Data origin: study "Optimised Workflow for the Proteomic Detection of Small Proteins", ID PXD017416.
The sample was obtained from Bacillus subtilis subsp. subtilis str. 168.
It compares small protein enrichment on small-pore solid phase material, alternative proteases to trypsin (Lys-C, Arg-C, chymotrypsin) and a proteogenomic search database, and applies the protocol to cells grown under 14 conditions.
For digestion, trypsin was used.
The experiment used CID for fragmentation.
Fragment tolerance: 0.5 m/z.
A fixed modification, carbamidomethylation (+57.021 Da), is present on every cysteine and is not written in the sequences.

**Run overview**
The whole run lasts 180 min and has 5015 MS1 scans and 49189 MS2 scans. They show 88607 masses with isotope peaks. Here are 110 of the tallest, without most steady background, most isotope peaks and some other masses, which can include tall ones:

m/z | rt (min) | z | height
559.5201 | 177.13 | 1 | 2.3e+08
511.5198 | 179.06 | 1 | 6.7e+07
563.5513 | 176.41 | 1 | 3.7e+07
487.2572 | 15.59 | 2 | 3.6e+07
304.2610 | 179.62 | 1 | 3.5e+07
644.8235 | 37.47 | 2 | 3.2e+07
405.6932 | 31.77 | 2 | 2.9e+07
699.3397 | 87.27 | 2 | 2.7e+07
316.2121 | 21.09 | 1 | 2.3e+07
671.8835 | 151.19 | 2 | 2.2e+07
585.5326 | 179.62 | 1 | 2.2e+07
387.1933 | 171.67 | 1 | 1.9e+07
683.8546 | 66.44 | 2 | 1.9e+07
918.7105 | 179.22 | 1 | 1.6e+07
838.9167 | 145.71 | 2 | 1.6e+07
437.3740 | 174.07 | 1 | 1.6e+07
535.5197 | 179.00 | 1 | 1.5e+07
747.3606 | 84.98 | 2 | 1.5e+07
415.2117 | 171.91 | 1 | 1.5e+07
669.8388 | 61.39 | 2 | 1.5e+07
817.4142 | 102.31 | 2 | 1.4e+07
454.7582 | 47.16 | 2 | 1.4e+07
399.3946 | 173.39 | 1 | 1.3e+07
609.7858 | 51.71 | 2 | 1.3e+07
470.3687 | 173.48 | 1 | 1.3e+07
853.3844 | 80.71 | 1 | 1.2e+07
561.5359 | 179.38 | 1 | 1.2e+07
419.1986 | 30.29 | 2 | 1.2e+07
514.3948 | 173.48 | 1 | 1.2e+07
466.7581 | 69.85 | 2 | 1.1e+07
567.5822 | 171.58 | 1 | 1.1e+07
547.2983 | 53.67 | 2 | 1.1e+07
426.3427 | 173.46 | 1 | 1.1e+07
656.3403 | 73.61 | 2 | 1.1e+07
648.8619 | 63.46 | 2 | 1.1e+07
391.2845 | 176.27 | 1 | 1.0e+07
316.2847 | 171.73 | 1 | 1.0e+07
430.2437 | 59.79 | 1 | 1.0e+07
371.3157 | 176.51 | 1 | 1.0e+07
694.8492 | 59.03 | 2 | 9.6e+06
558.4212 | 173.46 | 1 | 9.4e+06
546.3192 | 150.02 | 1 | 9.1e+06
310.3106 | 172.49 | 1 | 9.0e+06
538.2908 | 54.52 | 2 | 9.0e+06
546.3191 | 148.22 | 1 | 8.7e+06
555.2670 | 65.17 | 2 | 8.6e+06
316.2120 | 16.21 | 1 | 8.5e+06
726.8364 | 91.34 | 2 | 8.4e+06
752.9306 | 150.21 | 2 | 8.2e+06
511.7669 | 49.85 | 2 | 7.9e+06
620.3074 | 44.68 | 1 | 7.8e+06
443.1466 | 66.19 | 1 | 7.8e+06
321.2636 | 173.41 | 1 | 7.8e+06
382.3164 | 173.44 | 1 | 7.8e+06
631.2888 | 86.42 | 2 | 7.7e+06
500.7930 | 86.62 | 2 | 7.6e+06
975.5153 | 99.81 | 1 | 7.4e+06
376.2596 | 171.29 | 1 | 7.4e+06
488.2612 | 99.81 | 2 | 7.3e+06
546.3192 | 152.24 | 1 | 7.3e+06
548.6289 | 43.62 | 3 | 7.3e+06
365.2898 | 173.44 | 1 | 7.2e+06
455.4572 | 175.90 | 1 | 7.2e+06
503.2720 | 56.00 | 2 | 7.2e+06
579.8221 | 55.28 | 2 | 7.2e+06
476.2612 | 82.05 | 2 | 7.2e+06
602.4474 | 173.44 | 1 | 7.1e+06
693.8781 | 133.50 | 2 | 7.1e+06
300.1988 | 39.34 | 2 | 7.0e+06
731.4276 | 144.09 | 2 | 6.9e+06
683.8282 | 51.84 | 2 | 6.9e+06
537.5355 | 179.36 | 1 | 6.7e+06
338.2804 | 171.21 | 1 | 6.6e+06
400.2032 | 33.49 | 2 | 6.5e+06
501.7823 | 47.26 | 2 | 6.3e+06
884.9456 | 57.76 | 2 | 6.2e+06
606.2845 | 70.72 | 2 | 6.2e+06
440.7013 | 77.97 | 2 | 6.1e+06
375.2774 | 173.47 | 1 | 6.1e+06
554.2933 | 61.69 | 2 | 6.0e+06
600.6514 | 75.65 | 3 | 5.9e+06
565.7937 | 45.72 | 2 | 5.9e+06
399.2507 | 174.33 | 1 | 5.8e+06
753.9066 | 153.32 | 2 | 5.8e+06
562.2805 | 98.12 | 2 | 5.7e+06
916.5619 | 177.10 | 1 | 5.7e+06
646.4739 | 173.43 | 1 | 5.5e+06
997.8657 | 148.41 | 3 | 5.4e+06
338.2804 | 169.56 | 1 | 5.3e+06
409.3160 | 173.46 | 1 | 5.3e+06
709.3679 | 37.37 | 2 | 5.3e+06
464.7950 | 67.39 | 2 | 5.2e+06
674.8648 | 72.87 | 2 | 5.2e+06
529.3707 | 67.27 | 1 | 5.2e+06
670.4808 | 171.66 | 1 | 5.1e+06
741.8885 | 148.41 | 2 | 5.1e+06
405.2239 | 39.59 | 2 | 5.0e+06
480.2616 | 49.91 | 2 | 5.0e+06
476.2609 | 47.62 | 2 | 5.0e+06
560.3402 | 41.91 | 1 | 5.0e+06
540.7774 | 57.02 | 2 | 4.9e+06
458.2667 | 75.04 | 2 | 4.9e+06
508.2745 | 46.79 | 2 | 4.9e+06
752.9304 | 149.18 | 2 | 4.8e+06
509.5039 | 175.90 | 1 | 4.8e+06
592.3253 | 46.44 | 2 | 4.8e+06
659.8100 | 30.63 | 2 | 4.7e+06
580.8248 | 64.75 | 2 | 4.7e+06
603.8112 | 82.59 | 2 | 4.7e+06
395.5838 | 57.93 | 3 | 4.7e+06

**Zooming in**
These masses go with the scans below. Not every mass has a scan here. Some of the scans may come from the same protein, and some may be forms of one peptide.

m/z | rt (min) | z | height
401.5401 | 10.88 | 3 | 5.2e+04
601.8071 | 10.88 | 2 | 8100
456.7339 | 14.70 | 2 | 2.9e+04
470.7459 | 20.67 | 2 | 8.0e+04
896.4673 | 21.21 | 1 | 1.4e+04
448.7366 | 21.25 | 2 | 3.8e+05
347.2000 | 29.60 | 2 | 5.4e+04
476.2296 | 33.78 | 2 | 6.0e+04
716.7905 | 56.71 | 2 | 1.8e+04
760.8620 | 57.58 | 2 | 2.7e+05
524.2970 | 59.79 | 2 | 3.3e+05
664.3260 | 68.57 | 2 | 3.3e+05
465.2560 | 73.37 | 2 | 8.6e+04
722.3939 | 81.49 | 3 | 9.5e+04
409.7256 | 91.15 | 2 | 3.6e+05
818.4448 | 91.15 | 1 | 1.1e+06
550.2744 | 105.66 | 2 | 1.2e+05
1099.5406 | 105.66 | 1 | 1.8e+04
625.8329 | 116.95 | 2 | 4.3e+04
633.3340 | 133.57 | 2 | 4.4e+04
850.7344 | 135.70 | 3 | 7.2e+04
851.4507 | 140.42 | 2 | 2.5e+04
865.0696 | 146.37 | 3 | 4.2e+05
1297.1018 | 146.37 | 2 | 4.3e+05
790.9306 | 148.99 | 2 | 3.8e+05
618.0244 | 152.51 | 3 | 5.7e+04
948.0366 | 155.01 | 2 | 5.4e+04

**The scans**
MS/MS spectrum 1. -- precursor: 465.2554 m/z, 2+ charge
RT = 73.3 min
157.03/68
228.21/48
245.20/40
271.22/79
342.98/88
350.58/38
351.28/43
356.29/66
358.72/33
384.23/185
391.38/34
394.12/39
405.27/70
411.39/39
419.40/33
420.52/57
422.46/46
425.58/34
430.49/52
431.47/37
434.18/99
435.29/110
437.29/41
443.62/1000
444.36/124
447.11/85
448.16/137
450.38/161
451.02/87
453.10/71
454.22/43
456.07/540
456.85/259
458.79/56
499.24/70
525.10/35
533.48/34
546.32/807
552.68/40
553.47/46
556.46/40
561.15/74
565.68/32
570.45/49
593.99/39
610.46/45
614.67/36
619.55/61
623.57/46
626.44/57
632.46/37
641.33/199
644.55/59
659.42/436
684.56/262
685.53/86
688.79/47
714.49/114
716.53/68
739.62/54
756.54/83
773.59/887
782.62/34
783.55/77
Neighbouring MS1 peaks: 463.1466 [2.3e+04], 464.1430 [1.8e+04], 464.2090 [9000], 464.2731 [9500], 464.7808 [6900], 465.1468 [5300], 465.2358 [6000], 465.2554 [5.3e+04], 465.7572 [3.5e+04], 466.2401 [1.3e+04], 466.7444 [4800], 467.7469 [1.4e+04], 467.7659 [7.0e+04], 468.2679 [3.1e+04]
Peaks accounted for: y_5 = 546.32, y_6 +I = 659.42, y_7 +N = 773.59, b_1 +(carb)-L = 157.03, b_2 +N = 271.22, b_3 +I = 384.23, b_4 +D = 499.24, b_5 +A = 570.45, b_6 +N = 684.56, b_7 +V = 783.55, y_2-H2O = 228.21, y_6-H2O = 641.33, y_7-NH3 = 756.54, a_3 = 356.29, parent-H2O^2 = 456.07, b_6 isotope = 685.53
Leading candidate: (carb)-LNIDANVK
Estimated probability: 90%
Not ruled out: -
Protein: Glycine--tRNA ligase beta subunit (glyS, P54381)

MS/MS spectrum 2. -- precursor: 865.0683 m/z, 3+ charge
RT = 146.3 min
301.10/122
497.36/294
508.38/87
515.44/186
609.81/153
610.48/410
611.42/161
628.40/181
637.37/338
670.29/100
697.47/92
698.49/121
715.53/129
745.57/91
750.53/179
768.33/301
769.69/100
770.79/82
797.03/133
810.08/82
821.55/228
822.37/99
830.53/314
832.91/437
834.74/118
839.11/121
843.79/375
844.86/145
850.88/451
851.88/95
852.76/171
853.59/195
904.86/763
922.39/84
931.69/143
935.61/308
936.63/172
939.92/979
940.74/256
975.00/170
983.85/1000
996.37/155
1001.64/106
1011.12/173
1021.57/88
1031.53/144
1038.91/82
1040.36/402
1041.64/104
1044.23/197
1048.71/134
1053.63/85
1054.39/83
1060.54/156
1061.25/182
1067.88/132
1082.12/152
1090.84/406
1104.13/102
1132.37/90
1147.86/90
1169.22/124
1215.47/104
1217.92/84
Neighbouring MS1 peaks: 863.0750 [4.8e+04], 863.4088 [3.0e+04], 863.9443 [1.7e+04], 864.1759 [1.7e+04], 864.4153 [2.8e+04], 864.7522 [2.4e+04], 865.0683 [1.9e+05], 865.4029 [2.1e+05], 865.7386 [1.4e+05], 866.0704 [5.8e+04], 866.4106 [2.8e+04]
Peaks accounted for: y_4 = 508.38, y_5 +E = 637.37, y_6 +L = 750.53, y_7 +A = 821.55, y_8 +N = 935.61, y_9 +L = 1048.71, y_14^2 = 797.03, y_17^2 +SGA = 904.86, y_18^2 +A = 939.92, y_19^2 +S = 983.85, y_20^2 +I = 1040.36, y_21^2 +T = 1090.84, b_5 = 515.44, b_6 +I = 628.40, b_7 +S = 715.53, b_11 = 1001.64, b_5-H2O = 497.36, b_6-H2O = 610.48, b_7-H2O = 697.47, b_6-H2O isotope = 611.42, y_7 isotope = 822.37, y_8 isotope = 936.63
Leading candidate: (carb)-GAEITISASGADENDALNALEETMK
Estimated probability: 85%
Not ruled out: -
Protein: Phosphocarrier protein HPr (ptsH, P08877)

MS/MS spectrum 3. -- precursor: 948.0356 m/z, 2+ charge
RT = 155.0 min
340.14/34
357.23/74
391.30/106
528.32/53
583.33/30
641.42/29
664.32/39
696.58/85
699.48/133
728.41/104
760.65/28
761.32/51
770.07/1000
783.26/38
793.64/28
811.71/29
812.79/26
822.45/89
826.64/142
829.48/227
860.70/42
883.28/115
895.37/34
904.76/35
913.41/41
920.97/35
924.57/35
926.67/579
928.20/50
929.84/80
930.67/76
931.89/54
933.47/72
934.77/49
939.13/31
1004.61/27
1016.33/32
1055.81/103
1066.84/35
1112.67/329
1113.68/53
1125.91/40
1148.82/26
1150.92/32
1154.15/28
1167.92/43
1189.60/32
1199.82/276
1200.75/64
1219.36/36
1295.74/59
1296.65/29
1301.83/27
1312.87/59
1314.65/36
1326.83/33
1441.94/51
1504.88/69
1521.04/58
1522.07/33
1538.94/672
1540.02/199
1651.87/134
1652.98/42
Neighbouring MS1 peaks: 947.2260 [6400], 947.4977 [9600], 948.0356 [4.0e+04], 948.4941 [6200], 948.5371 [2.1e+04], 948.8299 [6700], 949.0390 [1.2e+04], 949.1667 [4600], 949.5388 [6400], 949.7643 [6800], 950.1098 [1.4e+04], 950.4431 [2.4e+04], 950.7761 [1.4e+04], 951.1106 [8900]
Peaks accounted for: y_3 +FPK = 391.30, y_4 +H = 528.32, y_5 +L = 641.42, y_6 +S = 728.41, y_7 +T = 829.48, y_9 +LI = 1055.81, y_10 +G = 1112.67, y_11 +S = 1199.82, y_12 +L = 1312.87, y_13 +E = 1441.94, y_14 +P = 1538.94, y_14^2 = 770.07, y_16^2 +LL = 883.28, b_3 +(carb)-SLL = 357.23, b_5 +PE = 583.33, b_6 +L = 696.58, b_14 = 1504.88, y_8-H2O = 924.57, y_12-NH3 = 1295.74, b_8-H2O = 822.45, y_15^2 or b_15^2 = 826.64, b_15 or y_15 = 1651.87, parent-H2O^2 = 939.13, y_10 isotope = 1113.68, y_11 isotope = 1200.75, y_12-NH3 isotope = 1296.65, y_14 isotope = 1540.02
Leading candidate: (carb)-SLLPELSGLITSLHFPK
Estimated probability: 85%
Not ruled out: -
Protein: Glycine--tRNA ligase beta subunit (glyS, P54381)

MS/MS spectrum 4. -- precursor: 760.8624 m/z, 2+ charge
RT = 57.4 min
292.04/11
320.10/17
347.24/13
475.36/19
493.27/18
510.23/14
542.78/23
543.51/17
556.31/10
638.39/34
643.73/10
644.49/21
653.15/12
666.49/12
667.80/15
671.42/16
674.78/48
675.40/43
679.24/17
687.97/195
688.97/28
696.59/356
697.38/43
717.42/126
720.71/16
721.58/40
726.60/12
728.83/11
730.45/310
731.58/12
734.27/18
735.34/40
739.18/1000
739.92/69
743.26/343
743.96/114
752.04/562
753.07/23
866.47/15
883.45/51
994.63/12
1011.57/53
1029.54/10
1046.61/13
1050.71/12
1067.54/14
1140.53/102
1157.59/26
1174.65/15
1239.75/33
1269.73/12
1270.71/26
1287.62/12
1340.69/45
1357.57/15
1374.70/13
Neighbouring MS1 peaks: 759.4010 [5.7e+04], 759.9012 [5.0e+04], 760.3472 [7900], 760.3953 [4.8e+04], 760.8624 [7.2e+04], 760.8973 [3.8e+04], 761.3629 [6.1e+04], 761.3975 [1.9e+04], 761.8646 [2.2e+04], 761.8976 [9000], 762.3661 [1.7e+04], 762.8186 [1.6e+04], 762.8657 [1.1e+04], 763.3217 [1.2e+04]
Peaks accounted for: y_3 +LSK = 347.24, y_4 +Q = 475.36, y_8 = 1011.57, y_9 +E = 1140.53, y_10 +V = 1239.75, y_11 +T = 1340.69, b_10 = 1287.62, b_10^2 = 644.49, b_11^2 +S = 687.97, b_6-NH3 = 735.34, b_9-NH3 = 1157.59, b_10-NH3 = 1270.71, parent-H2O^2 = 752.04
Leading candidate: (carb)-HTVEQNMYQLSK
Estimated probability: 90%
Not ruled out: -
Protein: ATP-dependent 6-phosphofructokinase (pfkA, O34529)

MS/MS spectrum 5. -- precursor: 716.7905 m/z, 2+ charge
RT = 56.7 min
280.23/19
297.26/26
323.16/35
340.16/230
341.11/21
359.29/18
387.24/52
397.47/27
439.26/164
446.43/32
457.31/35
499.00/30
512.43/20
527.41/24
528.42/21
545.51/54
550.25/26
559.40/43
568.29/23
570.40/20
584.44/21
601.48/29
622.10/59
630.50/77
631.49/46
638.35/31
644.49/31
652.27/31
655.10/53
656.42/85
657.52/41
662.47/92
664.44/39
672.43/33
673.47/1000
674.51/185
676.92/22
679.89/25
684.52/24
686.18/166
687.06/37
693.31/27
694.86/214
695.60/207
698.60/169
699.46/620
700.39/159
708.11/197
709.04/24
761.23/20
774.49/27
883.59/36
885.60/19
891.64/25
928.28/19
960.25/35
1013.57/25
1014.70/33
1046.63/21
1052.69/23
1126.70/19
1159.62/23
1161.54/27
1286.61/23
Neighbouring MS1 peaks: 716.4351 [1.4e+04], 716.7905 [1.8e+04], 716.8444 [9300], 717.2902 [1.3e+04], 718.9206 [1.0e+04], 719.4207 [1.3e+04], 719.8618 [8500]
Peaks accounted for: y_8 = 1046.63, y_9 +D = 1161.54, b_3 +(carb)-EVD = 387.24, b_4 +Y = 550.25, b_10 = 1286.61, a_3 = 359.29, parent-H2O^2 = 708.11
Leading candidate: (carb)-EVDYCTCEVSK
Estimated probability: 40%
Not ruled out: -
Protein: Uncharacterized protein (yzzN, A0A2K4Z9K2), if the peptide is right

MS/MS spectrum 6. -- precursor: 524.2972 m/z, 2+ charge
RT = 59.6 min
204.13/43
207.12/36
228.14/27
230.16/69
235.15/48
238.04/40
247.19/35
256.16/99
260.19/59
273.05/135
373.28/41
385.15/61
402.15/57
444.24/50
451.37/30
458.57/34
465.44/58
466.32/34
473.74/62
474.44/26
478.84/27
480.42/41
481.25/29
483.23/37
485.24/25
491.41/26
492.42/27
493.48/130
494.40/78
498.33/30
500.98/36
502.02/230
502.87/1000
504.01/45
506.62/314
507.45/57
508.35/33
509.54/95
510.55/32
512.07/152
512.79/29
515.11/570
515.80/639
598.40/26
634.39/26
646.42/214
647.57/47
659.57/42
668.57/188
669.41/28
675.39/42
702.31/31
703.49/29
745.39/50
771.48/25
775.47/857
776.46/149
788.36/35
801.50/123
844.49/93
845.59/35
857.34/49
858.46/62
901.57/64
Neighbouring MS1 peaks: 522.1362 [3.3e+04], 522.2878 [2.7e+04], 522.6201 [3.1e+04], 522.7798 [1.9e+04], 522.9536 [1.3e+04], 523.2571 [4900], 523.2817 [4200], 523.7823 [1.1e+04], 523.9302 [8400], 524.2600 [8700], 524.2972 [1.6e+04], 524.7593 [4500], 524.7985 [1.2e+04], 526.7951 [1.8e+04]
Peaks accounted for: y_2 +LK = 260.19, y_3 +I = 373.28, y_4 +A = 444.24, y_6 +MA = 646.42, y_7 +E = 775.47, b_2 +TK(carb) = 273.05, b_3 +E = 402.15, b_6 +MAA = 675.39, b_7 +I = 788.36, b_8 +L = 901.57, y_5-NH3 = 498.33, b_2-NH3 = 256.16, b_3-NH3 = 385.15, y_6 isotope = 647.57, y_7 isotope = 776.46
Leading candidate: TK(carb)EMAAILK
Estimated probability: 70%
Not ruled out: (carb)-TKEMAAILK, probability 15%
These differ only in where the modification sits.
Protein: Large ribosomal subunit protein uL4 (rplD, P42921)

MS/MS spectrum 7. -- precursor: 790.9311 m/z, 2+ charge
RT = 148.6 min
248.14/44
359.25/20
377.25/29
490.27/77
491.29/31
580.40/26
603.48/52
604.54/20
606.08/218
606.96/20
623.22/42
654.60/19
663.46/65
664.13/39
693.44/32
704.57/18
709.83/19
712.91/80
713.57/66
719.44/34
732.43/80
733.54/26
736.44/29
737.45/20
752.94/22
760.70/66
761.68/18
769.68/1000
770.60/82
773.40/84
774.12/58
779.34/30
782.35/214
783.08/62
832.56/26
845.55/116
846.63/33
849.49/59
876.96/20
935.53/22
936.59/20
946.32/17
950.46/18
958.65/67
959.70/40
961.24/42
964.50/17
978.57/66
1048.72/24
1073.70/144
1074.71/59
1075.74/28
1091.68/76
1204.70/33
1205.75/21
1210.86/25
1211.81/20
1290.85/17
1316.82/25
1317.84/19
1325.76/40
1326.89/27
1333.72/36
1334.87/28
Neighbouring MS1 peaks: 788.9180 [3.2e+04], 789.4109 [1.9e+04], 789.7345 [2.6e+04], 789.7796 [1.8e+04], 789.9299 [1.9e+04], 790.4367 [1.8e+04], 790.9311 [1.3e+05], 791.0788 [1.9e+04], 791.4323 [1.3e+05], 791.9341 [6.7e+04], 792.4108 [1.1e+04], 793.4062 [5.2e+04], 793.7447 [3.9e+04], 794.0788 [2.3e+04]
Peaks accounted for: y_2 +TK = 248.14, y_3 +E = 377.25, y_5 +IL = 603.48, y_6 +E = 732.43, y_7 +I = 845.55, y_8 +I = 958.65, y_9 +D = 1073.70, y_10 +H = 1210.86, y_10^2 = 606.08, y_11 +D = 1325.76, y_11^2 = 663.46, y_12^2 +V = 712.91, b_5 = 623.22, b_6 +I = 736.44, b_7 +I = 849.49, b_8 +E = 978.57, b_9 +I = 1091.68, b_10 +L = 1204.70, b_11 +E = 1333.72, y_3-H2O = 359.25, y_5 isotope = 604.54, y_6 isotope = 733.54, y_7 isotope = 846.63, y_8 isotope = 959.70, y_9 isotope = 1074.71, b_10 isotope = 1205.75, y_10 isotope = 1211.81, y_11 isotope = 1326.89, b_11 isotope = 1334.87
Leading candidate: (carb)-LVDHDIIEILETK
Estimated probability: 85%
Not ruled out: -
Protein: ATP-dependent 6-phosphofructokinase (pfkA, O34529)

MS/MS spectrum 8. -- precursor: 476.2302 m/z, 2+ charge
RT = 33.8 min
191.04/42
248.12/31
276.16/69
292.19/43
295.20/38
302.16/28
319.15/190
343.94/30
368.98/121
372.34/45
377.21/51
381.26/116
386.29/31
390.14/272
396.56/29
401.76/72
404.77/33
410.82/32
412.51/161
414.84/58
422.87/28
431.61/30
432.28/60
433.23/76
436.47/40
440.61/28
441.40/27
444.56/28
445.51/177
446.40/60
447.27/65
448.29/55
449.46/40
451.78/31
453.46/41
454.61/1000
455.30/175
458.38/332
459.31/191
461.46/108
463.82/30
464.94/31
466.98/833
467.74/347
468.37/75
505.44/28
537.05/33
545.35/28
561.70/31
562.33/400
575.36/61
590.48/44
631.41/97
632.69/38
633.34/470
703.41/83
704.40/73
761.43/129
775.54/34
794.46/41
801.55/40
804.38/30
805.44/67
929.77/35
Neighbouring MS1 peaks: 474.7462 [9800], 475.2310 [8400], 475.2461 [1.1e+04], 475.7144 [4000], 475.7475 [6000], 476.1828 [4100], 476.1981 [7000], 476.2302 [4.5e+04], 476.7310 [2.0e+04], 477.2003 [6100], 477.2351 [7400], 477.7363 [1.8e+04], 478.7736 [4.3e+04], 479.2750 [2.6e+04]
Peaks accounted for: y_2 +TK = 248.12, y_3 +E = 377.21, y_5 +GQ = 562.33, y_6 +A = 633.34, y_7 +Q = 761.43, y_7^2 = 381.26, b_1 +(carb)-F = 191.04, b_2 +Q = 319.15, b_3 +A = 390.14, b_4 +G = 447.27, b_5 +Q = 575.36, b_7 +ET = 805.44, y_5-NH3 = 545.35, b_2-NH3 = 302.16, parent-H2O^2 = 466.98
Leading candidate: (carb)-FQAGQETK
Estimated probability: 90%
Not ruled out: -
Protein: Glycine--tRNA ligase beta subunit (glyS, P54381)

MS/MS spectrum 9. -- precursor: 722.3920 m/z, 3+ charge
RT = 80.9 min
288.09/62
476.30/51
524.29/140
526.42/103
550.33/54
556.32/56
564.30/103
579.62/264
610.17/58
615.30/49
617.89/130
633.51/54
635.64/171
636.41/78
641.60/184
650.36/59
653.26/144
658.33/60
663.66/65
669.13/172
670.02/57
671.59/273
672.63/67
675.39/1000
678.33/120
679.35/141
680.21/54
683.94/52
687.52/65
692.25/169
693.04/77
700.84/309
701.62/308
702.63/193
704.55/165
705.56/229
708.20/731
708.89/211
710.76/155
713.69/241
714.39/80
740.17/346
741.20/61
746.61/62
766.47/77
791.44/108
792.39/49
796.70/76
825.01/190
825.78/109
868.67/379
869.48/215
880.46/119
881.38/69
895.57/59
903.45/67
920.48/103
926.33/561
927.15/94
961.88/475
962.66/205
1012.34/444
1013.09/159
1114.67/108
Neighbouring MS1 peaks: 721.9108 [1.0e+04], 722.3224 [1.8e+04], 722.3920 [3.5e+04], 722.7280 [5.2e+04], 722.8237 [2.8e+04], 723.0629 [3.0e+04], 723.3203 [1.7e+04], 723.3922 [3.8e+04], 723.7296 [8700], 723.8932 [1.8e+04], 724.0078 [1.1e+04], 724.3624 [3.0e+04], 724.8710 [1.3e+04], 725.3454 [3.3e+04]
Peaks accounted for: y_6 = 633.51, y_7 +L = 746.61, y_11 = 1114.67, y_13^2 +AR = 671.59, y_14^2 +H = 740.17, y_15^2 +I = 796.70, y_16^2 +G = 825.01, y_17^2 +S = 868.67, y_17^3 = 579.62, y_18^2 +D = 926.33, y_18^3 = 617.89, y_19^2 +A = 961.88, y_19^3 = 641.60, y_20^2 +T = 1012.34, y_20^3 = 675.39, b_7 = 687.52, b_9 +HA = 895.57, b_10^2 +R = 526.42, b_14^2 = 710.76, b_17^2 +LVQ = 880.46, b_6-H2O = 556.32
Leading candidate: (carb)-VTADSGIHARPATVLVQTASK
Estimated probability: 80%
Not ruled out: -
Protein: Phosphocarrier protein HPr (ptsH, P08877), if the peptide is right

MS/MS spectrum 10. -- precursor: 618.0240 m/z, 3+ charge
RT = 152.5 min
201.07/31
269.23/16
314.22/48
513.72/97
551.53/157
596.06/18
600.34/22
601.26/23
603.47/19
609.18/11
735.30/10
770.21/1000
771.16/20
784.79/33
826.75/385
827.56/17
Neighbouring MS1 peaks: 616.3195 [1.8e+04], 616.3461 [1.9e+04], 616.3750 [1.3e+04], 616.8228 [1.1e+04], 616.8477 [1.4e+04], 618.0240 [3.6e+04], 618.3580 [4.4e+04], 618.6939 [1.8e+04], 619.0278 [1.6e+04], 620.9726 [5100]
Peaks accounted for: y_11^2 = 600.34, y_14^2 +PEL = 770.21, y_14^3 = 513.72, y_15^2 +L = 826.75, y_15^3 = 551.53, b_2 +SL = 201.07, b_3 +L = 314.22
Leading candidate: SLLPELSGLITSLHFPK
Estimated probability: 60%
Not ruled out: -
Protein: Glycine--tRNA ligase beta subunit (glyS, P54381), if the peptide is right

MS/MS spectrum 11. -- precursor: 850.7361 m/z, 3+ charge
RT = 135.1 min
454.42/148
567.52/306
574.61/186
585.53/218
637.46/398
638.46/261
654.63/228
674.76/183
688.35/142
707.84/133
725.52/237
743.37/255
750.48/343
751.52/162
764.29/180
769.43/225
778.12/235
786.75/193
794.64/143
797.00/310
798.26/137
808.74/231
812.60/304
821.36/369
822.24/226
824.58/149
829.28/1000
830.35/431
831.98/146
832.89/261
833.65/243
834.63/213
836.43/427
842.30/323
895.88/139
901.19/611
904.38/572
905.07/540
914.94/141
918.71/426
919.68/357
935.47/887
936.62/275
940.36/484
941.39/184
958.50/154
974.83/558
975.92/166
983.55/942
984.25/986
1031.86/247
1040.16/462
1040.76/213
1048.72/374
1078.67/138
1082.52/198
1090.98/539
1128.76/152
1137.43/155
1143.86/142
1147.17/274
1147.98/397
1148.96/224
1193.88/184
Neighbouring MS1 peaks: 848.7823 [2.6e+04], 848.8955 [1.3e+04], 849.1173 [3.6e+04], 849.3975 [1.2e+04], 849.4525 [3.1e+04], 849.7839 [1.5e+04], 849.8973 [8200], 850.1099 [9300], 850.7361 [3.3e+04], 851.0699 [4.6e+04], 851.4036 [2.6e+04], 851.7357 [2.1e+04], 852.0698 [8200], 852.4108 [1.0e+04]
Relative to scan 2, the neutral mass is about 43.00 Da lighter. The peaks in common include scan 2's y_8, y_9, y_14^2, y_17^2, y_18^2, y_19^2, y_20^2 and y_21^2. Moved by the same mass: that scan's b_6 to 585.53, b_11 to 958.50.
Peaks accounted for: y_5 = 637.46, y_6 +L = 750.48, y_7 +A = 821.36, y_8 +N = 935.47, y_9 +L = 1048.72, y_12^2 +NDA = 674.76, y_14^2 +DE = 797.00, y_17^2 +SGA = 904.38, y_18^2 +A = 940.36, y_19^2 +S = 983.55, y_20^2 +I = 1040.16, y_21^2 +T = 1090.98, y_22^2 +I = 1147.17, b_6 = 585.53, b_8 +SA = 743.37, b_11 +SGA = 958.50, b_17^2 = 808.74, b_19^2 +NA = 901.19, b_23^2 = 1137.43, b_8-H2O = 725.52, y_6 isotope = 751.52, y_7 isotope = 822.24, y_8 isotope = 936.62
Leading candidate: GAEITISASGADENDALNALEETMK
Estimated probability: 99%
Not ruled out: -
Protein: Phosphocarrier protein HPr (ptsH, P08877)

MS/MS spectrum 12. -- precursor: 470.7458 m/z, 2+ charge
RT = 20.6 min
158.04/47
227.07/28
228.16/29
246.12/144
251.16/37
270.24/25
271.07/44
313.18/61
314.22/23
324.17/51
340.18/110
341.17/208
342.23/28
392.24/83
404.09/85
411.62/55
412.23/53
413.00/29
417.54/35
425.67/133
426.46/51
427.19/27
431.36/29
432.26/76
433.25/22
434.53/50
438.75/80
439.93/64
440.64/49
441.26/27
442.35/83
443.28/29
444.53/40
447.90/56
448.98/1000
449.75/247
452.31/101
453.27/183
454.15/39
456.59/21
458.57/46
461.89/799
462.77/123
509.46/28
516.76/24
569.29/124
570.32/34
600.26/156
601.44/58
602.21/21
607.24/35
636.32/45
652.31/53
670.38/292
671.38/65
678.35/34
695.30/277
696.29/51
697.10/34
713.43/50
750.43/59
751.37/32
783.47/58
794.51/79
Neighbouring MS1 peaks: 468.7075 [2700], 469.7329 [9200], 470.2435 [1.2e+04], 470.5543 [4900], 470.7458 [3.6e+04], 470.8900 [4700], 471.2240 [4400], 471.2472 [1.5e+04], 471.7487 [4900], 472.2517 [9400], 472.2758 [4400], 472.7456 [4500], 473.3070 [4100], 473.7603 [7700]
Peaks accounted for: y_2 +VK = 246.12, y_4 +GE = 432.26, y_5 +H = 569.29, y_6 +T = 670.38, y_7 +I = 783.47, y_7^2 = 392.24, b_1 +(carb)-N = 158.04, b_2 +I = 271.07, b_6 = 695.30, b_7 +V = 794.51, y_2-H2O = 228.16, y_6-H2O = 652.31, b_6-NH3 = 678.35, parent-H2O^2 = 461.89, y_4 isotope = 433.25, y_5 isotope = 570.32, y_6 isotope = 671.38, b_6 isotope = 696.29
Leading candidate: (carb)-NITHGEVK
Estimated probability: 85%
Not ruled out: -
Protein: Glycine--tRNA ligase beta subunit (glyS, P54381)

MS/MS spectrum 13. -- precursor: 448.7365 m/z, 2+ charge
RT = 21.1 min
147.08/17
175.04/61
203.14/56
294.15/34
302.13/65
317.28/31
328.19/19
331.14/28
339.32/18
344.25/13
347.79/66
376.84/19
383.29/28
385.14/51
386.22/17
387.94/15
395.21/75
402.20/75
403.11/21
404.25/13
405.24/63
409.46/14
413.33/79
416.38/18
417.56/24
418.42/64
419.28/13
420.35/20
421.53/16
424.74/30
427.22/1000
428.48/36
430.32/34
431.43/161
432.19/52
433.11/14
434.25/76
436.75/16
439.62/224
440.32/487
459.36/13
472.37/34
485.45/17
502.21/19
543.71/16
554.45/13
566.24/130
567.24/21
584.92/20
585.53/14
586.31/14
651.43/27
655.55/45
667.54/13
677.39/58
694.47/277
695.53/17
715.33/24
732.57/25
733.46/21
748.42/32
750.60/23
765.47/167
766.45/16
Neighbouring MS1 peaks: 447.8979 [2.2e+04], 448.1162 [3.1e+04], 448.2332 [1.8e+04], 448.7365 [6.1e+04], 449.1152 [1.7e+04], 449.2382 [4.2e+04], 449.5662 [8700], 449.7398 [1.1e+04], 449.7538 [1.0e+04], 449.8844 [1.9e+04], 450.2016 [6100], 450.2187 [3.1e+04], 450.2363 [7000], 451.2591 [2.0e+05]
Peaks accounted for: y_2 +FK = 294.15, y_3 +T = 395.21, y_4 +K(carb) = 566.24, y_5 +Q = 694.47, y_5^2 = 347.79, y_6 +A = 765.47, y_6^2 = 383.29, b_2 +MA = 203.14, b_3 +Q = 331.14, y_5-NH3 = 677.39, y_6-NH3 = 748.42, a_2 = 175.04, parent-H2O^2 = 439.62, y_4 isotope = 567.24, y_5 isotope = 695.53, y_6 isotope = 766.45
Leading candidate: MAQK(carb)TFK
Estimated probability: 90%
Not ruled out: -
Protein: Phosphocarrier protein HPr (ptsH, P08877)

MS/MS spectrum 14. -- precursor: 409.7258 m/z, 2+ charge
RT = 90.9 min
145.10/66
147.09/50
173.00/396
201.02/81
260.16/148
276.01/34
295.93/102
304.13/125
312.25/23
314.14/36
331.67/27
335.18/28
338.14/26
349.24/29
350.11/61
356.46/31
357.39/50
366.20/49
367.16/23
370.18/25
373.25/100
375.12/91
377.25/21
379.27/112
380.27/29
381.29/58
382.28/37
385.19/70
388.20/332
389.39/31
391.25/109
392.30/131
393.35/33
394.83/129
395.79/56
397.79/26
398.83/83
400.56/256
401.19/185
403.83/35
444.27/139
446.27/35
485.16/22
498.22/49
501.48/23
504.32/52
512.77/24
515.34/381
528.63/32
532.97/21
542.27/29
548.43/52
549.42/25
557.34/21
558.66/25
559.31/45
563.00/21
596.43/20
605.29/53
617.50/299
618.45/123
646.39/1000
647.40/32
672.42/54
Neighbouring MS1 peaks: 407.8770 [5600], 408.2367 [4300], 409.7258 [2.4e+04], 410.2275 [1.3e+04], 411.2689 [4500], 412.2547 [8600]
Peaks accounted for: y_1 +K = 147.09, y_2 +L = 260.16, y_3 +I = 373.25, y_4 +A = 444.27, y_5 +A = 515.34, y_6 +M = 646.39, b_1 +(carb)-E = 173.00, b_2 +M = 304.13, b_3 +A = 375.12, b_5 +AI = 559.31, a_1 = 145.10, a_2 = 276.01, parent-H2O^2 = 400.56, y_6 isotope = 647.40
Leading candidate: (carb)-EMAAILK
Estimated probability: 90%
Not ruled out: -
Protein: Large ribosomal subunit protein uL4 (rplD, P42921)

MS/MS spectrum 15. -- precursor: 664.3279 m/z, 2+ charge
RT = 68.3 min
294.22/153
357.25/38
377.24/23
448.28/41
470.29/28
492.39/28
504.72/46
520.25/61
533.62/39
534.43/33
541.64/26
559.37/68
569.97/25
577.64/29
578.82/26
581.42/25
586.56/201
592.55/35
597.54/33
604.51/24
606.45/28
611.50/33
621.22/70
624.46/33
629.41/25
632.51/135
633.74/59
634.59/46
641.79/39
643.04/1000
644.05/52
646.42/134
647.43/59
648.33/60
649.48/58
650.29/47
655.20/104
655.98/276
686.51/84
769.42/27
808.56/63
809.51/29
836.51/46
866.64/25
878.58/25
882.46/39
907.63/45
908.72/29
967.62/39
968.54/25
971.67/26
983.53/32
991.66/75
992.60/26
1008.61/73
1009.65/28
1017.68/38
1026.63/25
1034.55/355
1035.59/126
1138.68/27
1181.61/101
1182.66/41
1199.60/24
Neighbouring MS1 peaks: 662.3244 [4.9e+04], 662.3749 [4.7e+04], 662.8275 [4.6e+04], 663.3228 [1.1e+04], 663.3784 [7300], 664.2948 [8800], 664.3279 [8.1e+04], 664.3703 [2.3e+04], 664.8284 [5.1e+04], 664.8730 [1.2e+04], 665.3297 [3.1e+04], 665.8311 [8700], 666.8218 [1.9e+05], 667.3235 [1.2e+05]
Peaks accounted for: y_2 +FK = 294.22, y_4 +PE = 520.25, y_6 +RC = 836.51, y_8 +TA = 1008.61, y_9^2 +Y = 586.56, b_4 = 492.39, b_5 +R = 648.33, b_6 +C = 808.56, b_8 +PE = 1034.55, b_9 +F = 1181.61, parent-H2O^2 = 655.20, b_6 isotope = 809.51, y_8 isotope = 1009.65, b_8 isotope = 1035.59, b_9 isotope = 1182.66
Leading candidate: (carb)-LYTARCPEFK
Estimated probability: 90%
Not ruled out: -
Protein: ATP-dependent 6-phosphofructokinase (pfkA, O34529)

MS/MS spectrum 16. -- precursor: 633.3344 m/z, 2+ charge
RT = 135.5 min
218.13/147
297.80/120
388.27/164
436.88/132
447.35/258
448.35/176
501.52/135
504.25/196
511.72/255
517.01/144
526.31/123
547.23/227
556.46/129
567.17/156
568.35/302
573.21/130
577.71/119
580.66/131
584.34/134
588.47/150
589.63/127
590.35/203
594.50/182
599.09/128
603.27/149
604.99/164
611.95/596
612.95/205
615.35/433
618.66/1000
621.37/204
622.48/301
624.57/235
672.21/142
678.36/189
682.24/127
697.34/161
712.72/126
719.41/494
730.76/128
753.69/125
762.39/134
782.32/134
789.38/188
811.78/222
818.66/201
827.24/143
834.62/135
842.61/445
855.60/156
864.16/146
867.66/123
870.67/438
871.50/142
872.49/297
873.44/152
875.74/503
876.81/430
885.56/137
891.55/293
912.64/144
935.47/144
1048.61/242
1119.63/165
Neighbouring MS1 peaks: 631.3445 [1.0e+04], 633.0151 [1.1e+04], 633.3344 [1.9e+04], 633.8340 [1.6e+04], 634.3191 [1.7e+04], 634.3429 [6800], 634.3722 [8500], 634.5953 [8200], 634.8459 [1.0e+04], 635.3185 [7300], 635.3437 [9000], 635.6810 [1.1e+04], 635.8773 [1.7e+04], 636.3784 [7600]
Peaks accounted for: y_2 +AK = 218.13, y_4 +GI = 388.27, y_5 +L = 501.52, y_6 +S = 588.47, y_7 +M = 719.41, y_8 +V = 818.66, y_9 +G = 875.74, y_11^2 +IM(ox) = 568.35, b_5 = 547.23, b_6 +M = 678.36, b_9 +SLG = 935.47, b_10 +I = 1048.61, b_11 +A = 1119.63, parent-H2O^2 = 624.57
Leading candidate: (carb)-SIM(ox)GVMSLGIAK
Estimated probability: 90%
Not ruled out: -
Protein: Phosphocarrier protein HPr (ptsH, P08877)

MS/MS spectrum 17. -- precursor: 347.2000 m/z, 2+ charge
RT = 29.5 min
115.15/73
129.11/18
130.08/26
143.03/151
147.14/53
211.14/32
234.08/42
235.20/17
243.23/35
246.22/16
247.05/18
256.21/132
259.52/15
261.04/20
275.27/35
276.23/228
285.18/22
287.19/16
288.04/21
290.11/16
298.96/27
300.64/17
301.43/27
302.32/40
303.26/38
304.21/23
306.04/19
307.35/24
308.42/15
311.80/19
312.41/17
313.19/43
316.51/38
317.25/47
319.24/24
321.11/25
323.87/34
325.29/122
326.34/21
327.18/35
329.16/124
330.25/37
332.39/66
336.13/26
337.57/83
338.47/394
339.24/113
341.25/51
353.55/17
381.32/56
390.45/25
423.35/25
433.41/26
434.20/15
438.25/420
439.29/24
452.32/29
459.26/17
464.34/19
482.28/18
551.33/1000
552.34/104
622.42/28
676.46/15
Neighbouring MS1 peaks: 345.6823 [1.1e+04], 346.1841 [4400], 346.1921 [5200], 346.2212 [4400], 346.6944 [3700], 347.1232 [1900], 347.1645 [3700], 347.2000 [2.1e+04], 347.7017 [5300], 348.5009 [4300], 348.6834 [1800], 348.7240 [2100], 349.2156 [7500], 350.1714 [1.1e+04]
Peaks accounted for: y_1 +K = 147.14, y_2 +S = 234.08, y_3 +F = 381.32, y_4 +G = 438.25, y_5 +I = 551.33, y_5^2 = 276.23, y_6 +A = 622.42, b_2 +AA = 143.03, b_3 +I = 256.21, b_4 +G = 313.19, y_1-NH3 = 130.08, a_2 = 115.15, a_4 = 285.18, parent-H2O^2 = 338.47, y_4 isotope = 439.29, y_5 isotope = 552.34
Leading candidate: AAIGFSK
Estimated probability: 99%
Not ruled out: -
Protein: Glycine--tRNA ligase beta subunit (glyS, P54381)

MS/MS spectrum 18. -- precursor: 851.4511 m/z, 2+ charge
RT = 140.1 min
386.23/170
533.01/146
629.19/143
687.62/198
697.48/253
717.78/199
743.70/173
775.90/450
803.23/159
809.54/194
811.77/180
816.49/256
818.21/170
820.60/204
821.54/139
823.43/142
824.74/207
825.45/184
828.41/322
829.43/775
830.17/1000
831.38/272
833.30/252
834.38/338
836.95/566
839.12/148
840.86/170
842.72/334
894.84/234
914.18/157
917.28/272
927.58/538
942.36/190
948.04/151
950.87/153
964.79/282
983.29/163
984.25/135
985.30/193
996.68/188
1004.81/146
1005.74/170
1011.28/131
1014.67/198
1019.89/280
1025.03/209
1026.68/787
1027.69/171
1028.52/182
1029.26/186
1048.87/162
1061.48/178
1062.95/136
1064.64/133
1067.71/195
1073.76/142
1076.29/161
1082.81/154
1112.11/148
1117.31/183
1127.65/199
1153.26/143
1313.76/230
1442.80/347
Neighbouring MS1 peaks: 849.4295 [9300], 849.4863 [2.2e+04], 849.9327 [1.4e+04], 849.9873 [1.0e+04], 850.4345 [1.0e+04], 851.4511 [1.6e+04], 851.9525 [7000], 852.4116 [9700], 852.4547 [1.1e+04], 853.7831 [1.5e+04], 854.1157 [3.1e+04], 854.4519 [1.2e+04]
Peaks accounted for: y_9 = 1005.74, b_6 = 697.48, b_7 +M = 828.41, b_8 +V = 927.58, b_9 +S = 1014.67, b_10 +L = 1127.65, b_12 +AD = 1313.76, b_13 +E = 1442.80, b_9-H2O = 996.68, parent-H2O^2 = 842.72
Leading candidate: (carb)-ANRLAQMVSLADEIK
Estimated probability: 40%
Not ruled out: -
Protein: Glycine--tRNA ligase beta subunit (glyS, P54381), if the peptide is right

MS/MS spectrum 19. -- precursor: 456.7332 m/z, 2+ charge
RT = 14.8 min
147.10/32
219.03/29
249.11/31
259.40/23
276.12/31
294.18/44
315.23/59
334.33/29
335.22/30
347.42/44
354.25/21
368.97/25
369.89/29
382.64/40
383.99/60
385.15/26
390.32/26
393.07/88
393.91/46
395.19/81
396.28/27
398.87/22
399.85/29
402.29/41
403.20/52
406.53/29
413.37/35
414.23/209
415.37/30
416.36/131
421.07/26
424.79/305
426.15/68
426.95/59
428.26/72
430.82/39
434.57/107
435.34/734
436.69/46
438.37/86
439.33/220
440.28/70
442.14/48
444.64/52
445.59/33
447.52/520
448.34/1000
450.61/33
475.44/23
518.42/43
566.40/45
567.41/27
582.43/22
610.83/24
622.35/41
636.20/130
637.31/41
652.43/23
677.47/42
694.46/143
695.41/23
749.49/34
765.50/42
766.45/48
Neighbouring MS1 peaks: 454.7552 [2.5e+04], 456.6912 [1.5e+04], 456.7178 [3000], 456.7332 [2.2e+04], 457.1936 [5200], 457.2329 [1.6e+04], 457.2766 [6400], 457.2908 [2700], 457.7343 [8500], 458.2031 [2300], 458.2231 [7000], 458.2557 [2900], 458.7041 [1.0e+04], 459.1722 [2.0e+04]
Relative to scan 13, the neutral mass is about 15.99 Da heavier. Shared peaks include scan 13's y_2, y_3, y_4, y_5 and y_6. Moved by the same mass: scan 13's b_2 to 219.03.
Peaks accounted for: y_1 +K = 147.10, y_2 +F = 294.18, y_3 +T = 395.19, y_4 +K(carb) = 566.40, y_5 +Q = 694.46, y_6 +A = 765.50, b_2 +M(ox)A = 219.03, b_4 +QK(carb) = 518.42, b_6 +TF = 766.45, parent-H2O^2 = 447.52, y_3 isotope = 396.28, y_5 isotope = 695.41
Leading candidate: M(ox)AQK(carb)TFK
Estimated probability: 85%
Not ruled out: -
Protein: Phosphocarrier protein HPr (ptsH, P08877)

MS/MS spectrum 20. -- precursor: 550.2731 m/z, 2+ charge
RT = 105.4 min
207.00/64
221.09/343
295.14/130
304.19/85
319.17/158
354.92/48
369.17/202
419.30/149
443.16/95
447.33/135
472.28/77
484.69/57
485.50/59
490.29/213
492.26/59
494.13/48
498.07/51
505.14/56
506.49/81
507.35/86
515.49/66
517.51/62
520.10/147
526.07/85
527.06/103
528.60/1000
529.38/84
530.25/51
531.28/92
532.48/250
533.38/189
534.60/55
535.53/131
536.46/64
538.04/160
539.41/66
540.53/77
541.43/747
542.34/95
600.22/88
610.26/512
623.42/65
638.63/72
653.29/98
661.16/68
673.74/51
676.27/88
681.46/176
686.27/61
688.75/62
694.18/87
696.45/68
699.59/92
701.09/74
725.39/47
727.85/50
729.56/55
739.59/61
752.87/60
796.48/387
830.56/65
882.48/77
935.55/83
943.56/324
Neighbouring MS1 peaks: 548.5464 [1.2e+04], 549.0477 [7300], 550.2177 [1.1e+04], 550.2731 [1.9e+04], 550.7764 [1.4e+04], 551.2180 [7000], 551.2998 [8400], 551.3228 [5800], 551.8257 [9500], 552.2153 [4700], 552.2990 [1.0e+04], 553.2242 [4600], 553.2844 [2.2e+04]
Peaks accounted for: y_3 +TAK = 319.17, y_4 +Q = 447.33, y_5 +Y = 610.26, y_6 +A = 681.46, y_7 +D = 796.48, y_8 +F = 943.56, b_2 +(carb)-LF = 304.19, b_3 +D = 419.30, b_4 +A = 490.29, b_5 +Y = 653.29, b_7 +QT = 882.48, b_8-H2O = 935.55, parent-H2O^2 = 541.43
Leading candidate: (carb)-LFDAYQTAK
Estimated probability: 85%
Not ruled out: -
Protein: Glycine--tRNA ligase beta subunit (glyS, P54381)

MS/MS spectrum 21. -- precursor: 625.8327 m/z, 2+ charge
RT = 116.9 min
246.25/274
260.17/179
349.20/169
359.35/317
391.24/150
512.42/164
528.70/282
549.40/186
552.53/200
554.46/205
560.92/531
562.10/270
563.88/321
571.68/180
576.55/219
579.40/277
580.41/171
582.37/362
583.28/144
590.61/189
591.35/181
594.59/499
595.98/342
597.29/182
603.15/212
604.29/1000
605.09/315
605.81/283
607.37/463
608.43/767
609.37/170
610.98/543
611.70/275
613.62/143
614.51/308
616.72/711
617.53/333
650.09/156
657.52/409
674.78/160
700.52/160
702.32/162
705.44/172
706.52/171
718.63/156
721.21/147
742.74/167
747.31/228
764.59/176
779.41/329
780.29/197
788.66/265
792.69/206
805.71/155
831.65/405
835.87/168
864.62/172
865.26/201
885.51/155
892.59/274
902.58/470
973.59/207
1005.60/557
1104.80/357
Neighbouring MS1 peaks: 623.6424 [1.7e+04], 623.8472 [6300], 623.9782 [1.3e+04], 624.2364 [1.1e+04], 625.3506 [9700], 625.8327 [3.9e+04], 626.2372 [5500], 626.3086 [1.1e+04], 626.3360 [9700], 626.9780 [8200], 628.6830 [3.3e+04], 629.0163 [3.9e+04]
Peaks accounted for: y_2 +VK = 246.25, y_3 +I = 359.35, y_6 +NAL = 657.52, y_7 +M = 788.66, y_8 +N = 902.58, y_9 +A = 973.59, y_10^2 +F = 560.92, b_3 +(carb)-SFA = 349.20, b_7 = 779.41, b_8 +L = 892.59, b_9 +I = 1005.60, b_2-H2O = 260.17, parent-H2O^2 = 616.72, b_7 isotope = 780.29
Leading candidate: (carb)-SFANMNALIVK
Estimated probability: 90%
Not ruled out: -
Protein: Glycine--tRNA ligase beta subunit (glyS, P54381)

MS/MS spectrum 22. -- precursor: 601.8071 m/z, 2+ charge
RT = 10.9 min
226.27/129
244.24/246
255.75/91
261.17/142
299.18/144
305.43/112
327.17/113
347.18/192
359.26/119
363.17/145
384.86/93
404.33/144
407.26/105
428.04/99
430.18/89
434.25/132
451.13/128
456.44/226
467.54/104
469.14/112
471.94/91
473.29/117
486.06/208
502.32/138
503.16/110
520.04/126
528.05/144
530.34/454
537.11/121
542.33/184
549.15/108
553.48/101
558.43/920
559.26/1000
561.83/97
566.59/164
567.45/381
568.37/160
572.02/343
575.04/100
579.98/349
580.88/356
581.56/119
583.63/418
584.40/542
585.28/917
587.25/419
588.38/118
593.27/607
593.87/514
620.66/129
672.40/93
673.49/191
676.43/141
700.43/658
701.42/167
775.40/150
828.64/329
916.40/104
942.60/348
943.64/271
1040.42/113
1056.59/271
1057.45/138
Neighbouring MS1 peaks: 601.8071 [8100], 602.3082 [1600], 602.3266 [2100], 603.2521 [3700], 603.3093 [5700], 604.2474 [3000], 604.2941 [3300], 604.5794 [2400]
Peaks accounted for: y_2 +NK = 261.17, y_6 = 673.49, b_5 = 530.34, b_6 +G = 587.25, b_7 +I = 700.43, b_8 +Q = 828.64, b_9 +N = 942.60, b_10 +N = 1056.59, y_2-NH3 = 244.24, a_5 = 502.32, a_7 = 672.40, parent-H2O^2 = 593.27, b_6 isotope = 588.38, b_7 isotope = 701.42, b_10 isotope = 1057.45
Leading candidate: GGRCVGIQNNK
Estimated probability: 98%
Not ruled out: -
Protein: ATP-dependent 6-phosphofructokinase (pfkA, O34529)

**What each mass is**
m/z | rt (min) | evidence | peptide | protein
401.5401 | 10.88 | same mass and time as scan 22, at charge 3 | GGRCVGIQNNK | pfkA
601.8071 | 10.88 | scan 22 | GGRCVGIQNNK | pfkA
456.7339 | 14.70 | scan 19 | M(ox)AQK(carb)TFK | ptsH
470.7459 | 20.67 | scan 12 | (carb)-NITHGEVK | glyS
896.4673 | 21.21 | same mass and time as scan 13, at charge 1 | MAQK(carb)TFK | ptsH
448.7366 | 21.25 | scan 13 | MAQK(carb)TFK | ptsH
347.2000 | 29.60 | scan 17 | AAIGFSK | glyS
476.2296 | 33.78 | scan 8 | (carb)-FQAGQETK | glyS
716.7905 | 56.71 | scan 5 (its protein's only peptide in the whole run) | (carb)-EVDYCTCEVSK (only a guess) | yzzN, if the peptide is right (rests on one peptide)
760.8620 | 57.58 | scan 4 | (carb)-HTVEQNMYQLSK | pfkA
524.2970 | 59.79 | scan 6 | TK(carb)EMAAILK (site uncertain) | rplD
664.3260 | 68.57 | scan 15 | (carb)-LYTARCPEFK | pfkA
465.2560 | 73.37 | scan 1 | (carb)-LNIDANVK | glyS
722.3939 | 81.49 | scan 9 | (carb)-VTADSGIHARPATVLVQTASK (uncertain) | ptsH, if the peptide is right
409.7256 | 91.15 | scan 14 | (carb)-EMAAILK | rplD
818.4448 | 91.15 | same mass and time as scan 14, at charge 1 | (carb)-EMAAILK | rplD
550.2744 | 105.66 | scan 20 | (carb)-LFDAYQTAK | glyS
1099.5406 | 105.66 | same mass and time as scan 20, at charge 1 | (carb)-LFDAYQTAK | glyS
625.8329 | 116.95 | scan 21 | (carb)-SFANMNALIVK | glyS
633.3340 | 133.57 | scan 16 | (carb)-SIM(ox)GVMSLGIAK | ptsH
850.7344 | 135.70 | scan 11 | GAEITISASGADENDALNALEETMK | ptsH
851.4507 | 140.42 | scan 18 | (carb)-ANRLAQMVSLADEIK (only a guess) | glyS, if the peptide is right
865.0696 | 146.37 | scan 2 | (carb)-GAEITISASGADENDALNALEETMK | ptsH
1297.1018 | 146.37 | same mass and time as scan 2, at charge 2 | (carb)-GAEITISASGADENDALNALEETMK | ptsH
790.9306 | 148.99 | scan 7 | (carb)-LVDHDIIEILETK | pfkA
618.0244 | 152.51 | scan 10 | SLLPELSGLITSLHFPK (uncertain) | glyS, if the peptide is right
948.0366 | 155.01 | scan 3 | (carb)-SLLPELSGLITSLHFPK | glyS

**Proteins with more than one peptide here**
- Scans 1, 3, 8, 12, 17, 20 and 21: 7 peptides of Glycine--tRNA ligase beta subunit (glyS, P54381). These scans cover residues 39-46, 90-96, 121-145, 337-344, 602-610 and 669-679 of its 679 residues. Scans 10 and 18 may belong here too.
- Scans 2, 11, 13, 16 and 19: 3 peptides of Phosphocarrier protein HPr (ptsH, P08877). These scans cover residues 1-7 and 46-82 of its 88 residues. Scan 9 may belong here too.
- Scans 4, 7, 15 and 22: 4 peptides of ATP-dependent 6-phosphofructokinase (pfkA, O34529). These scans cover residues 68-77 and 280-315 of its 319 residues.
- Scans 6 and 14: 2 peptides of Large ribosomal subunit protein uL4 (rplD, P42921). These scans cover residues 136-144 of its 207 residues.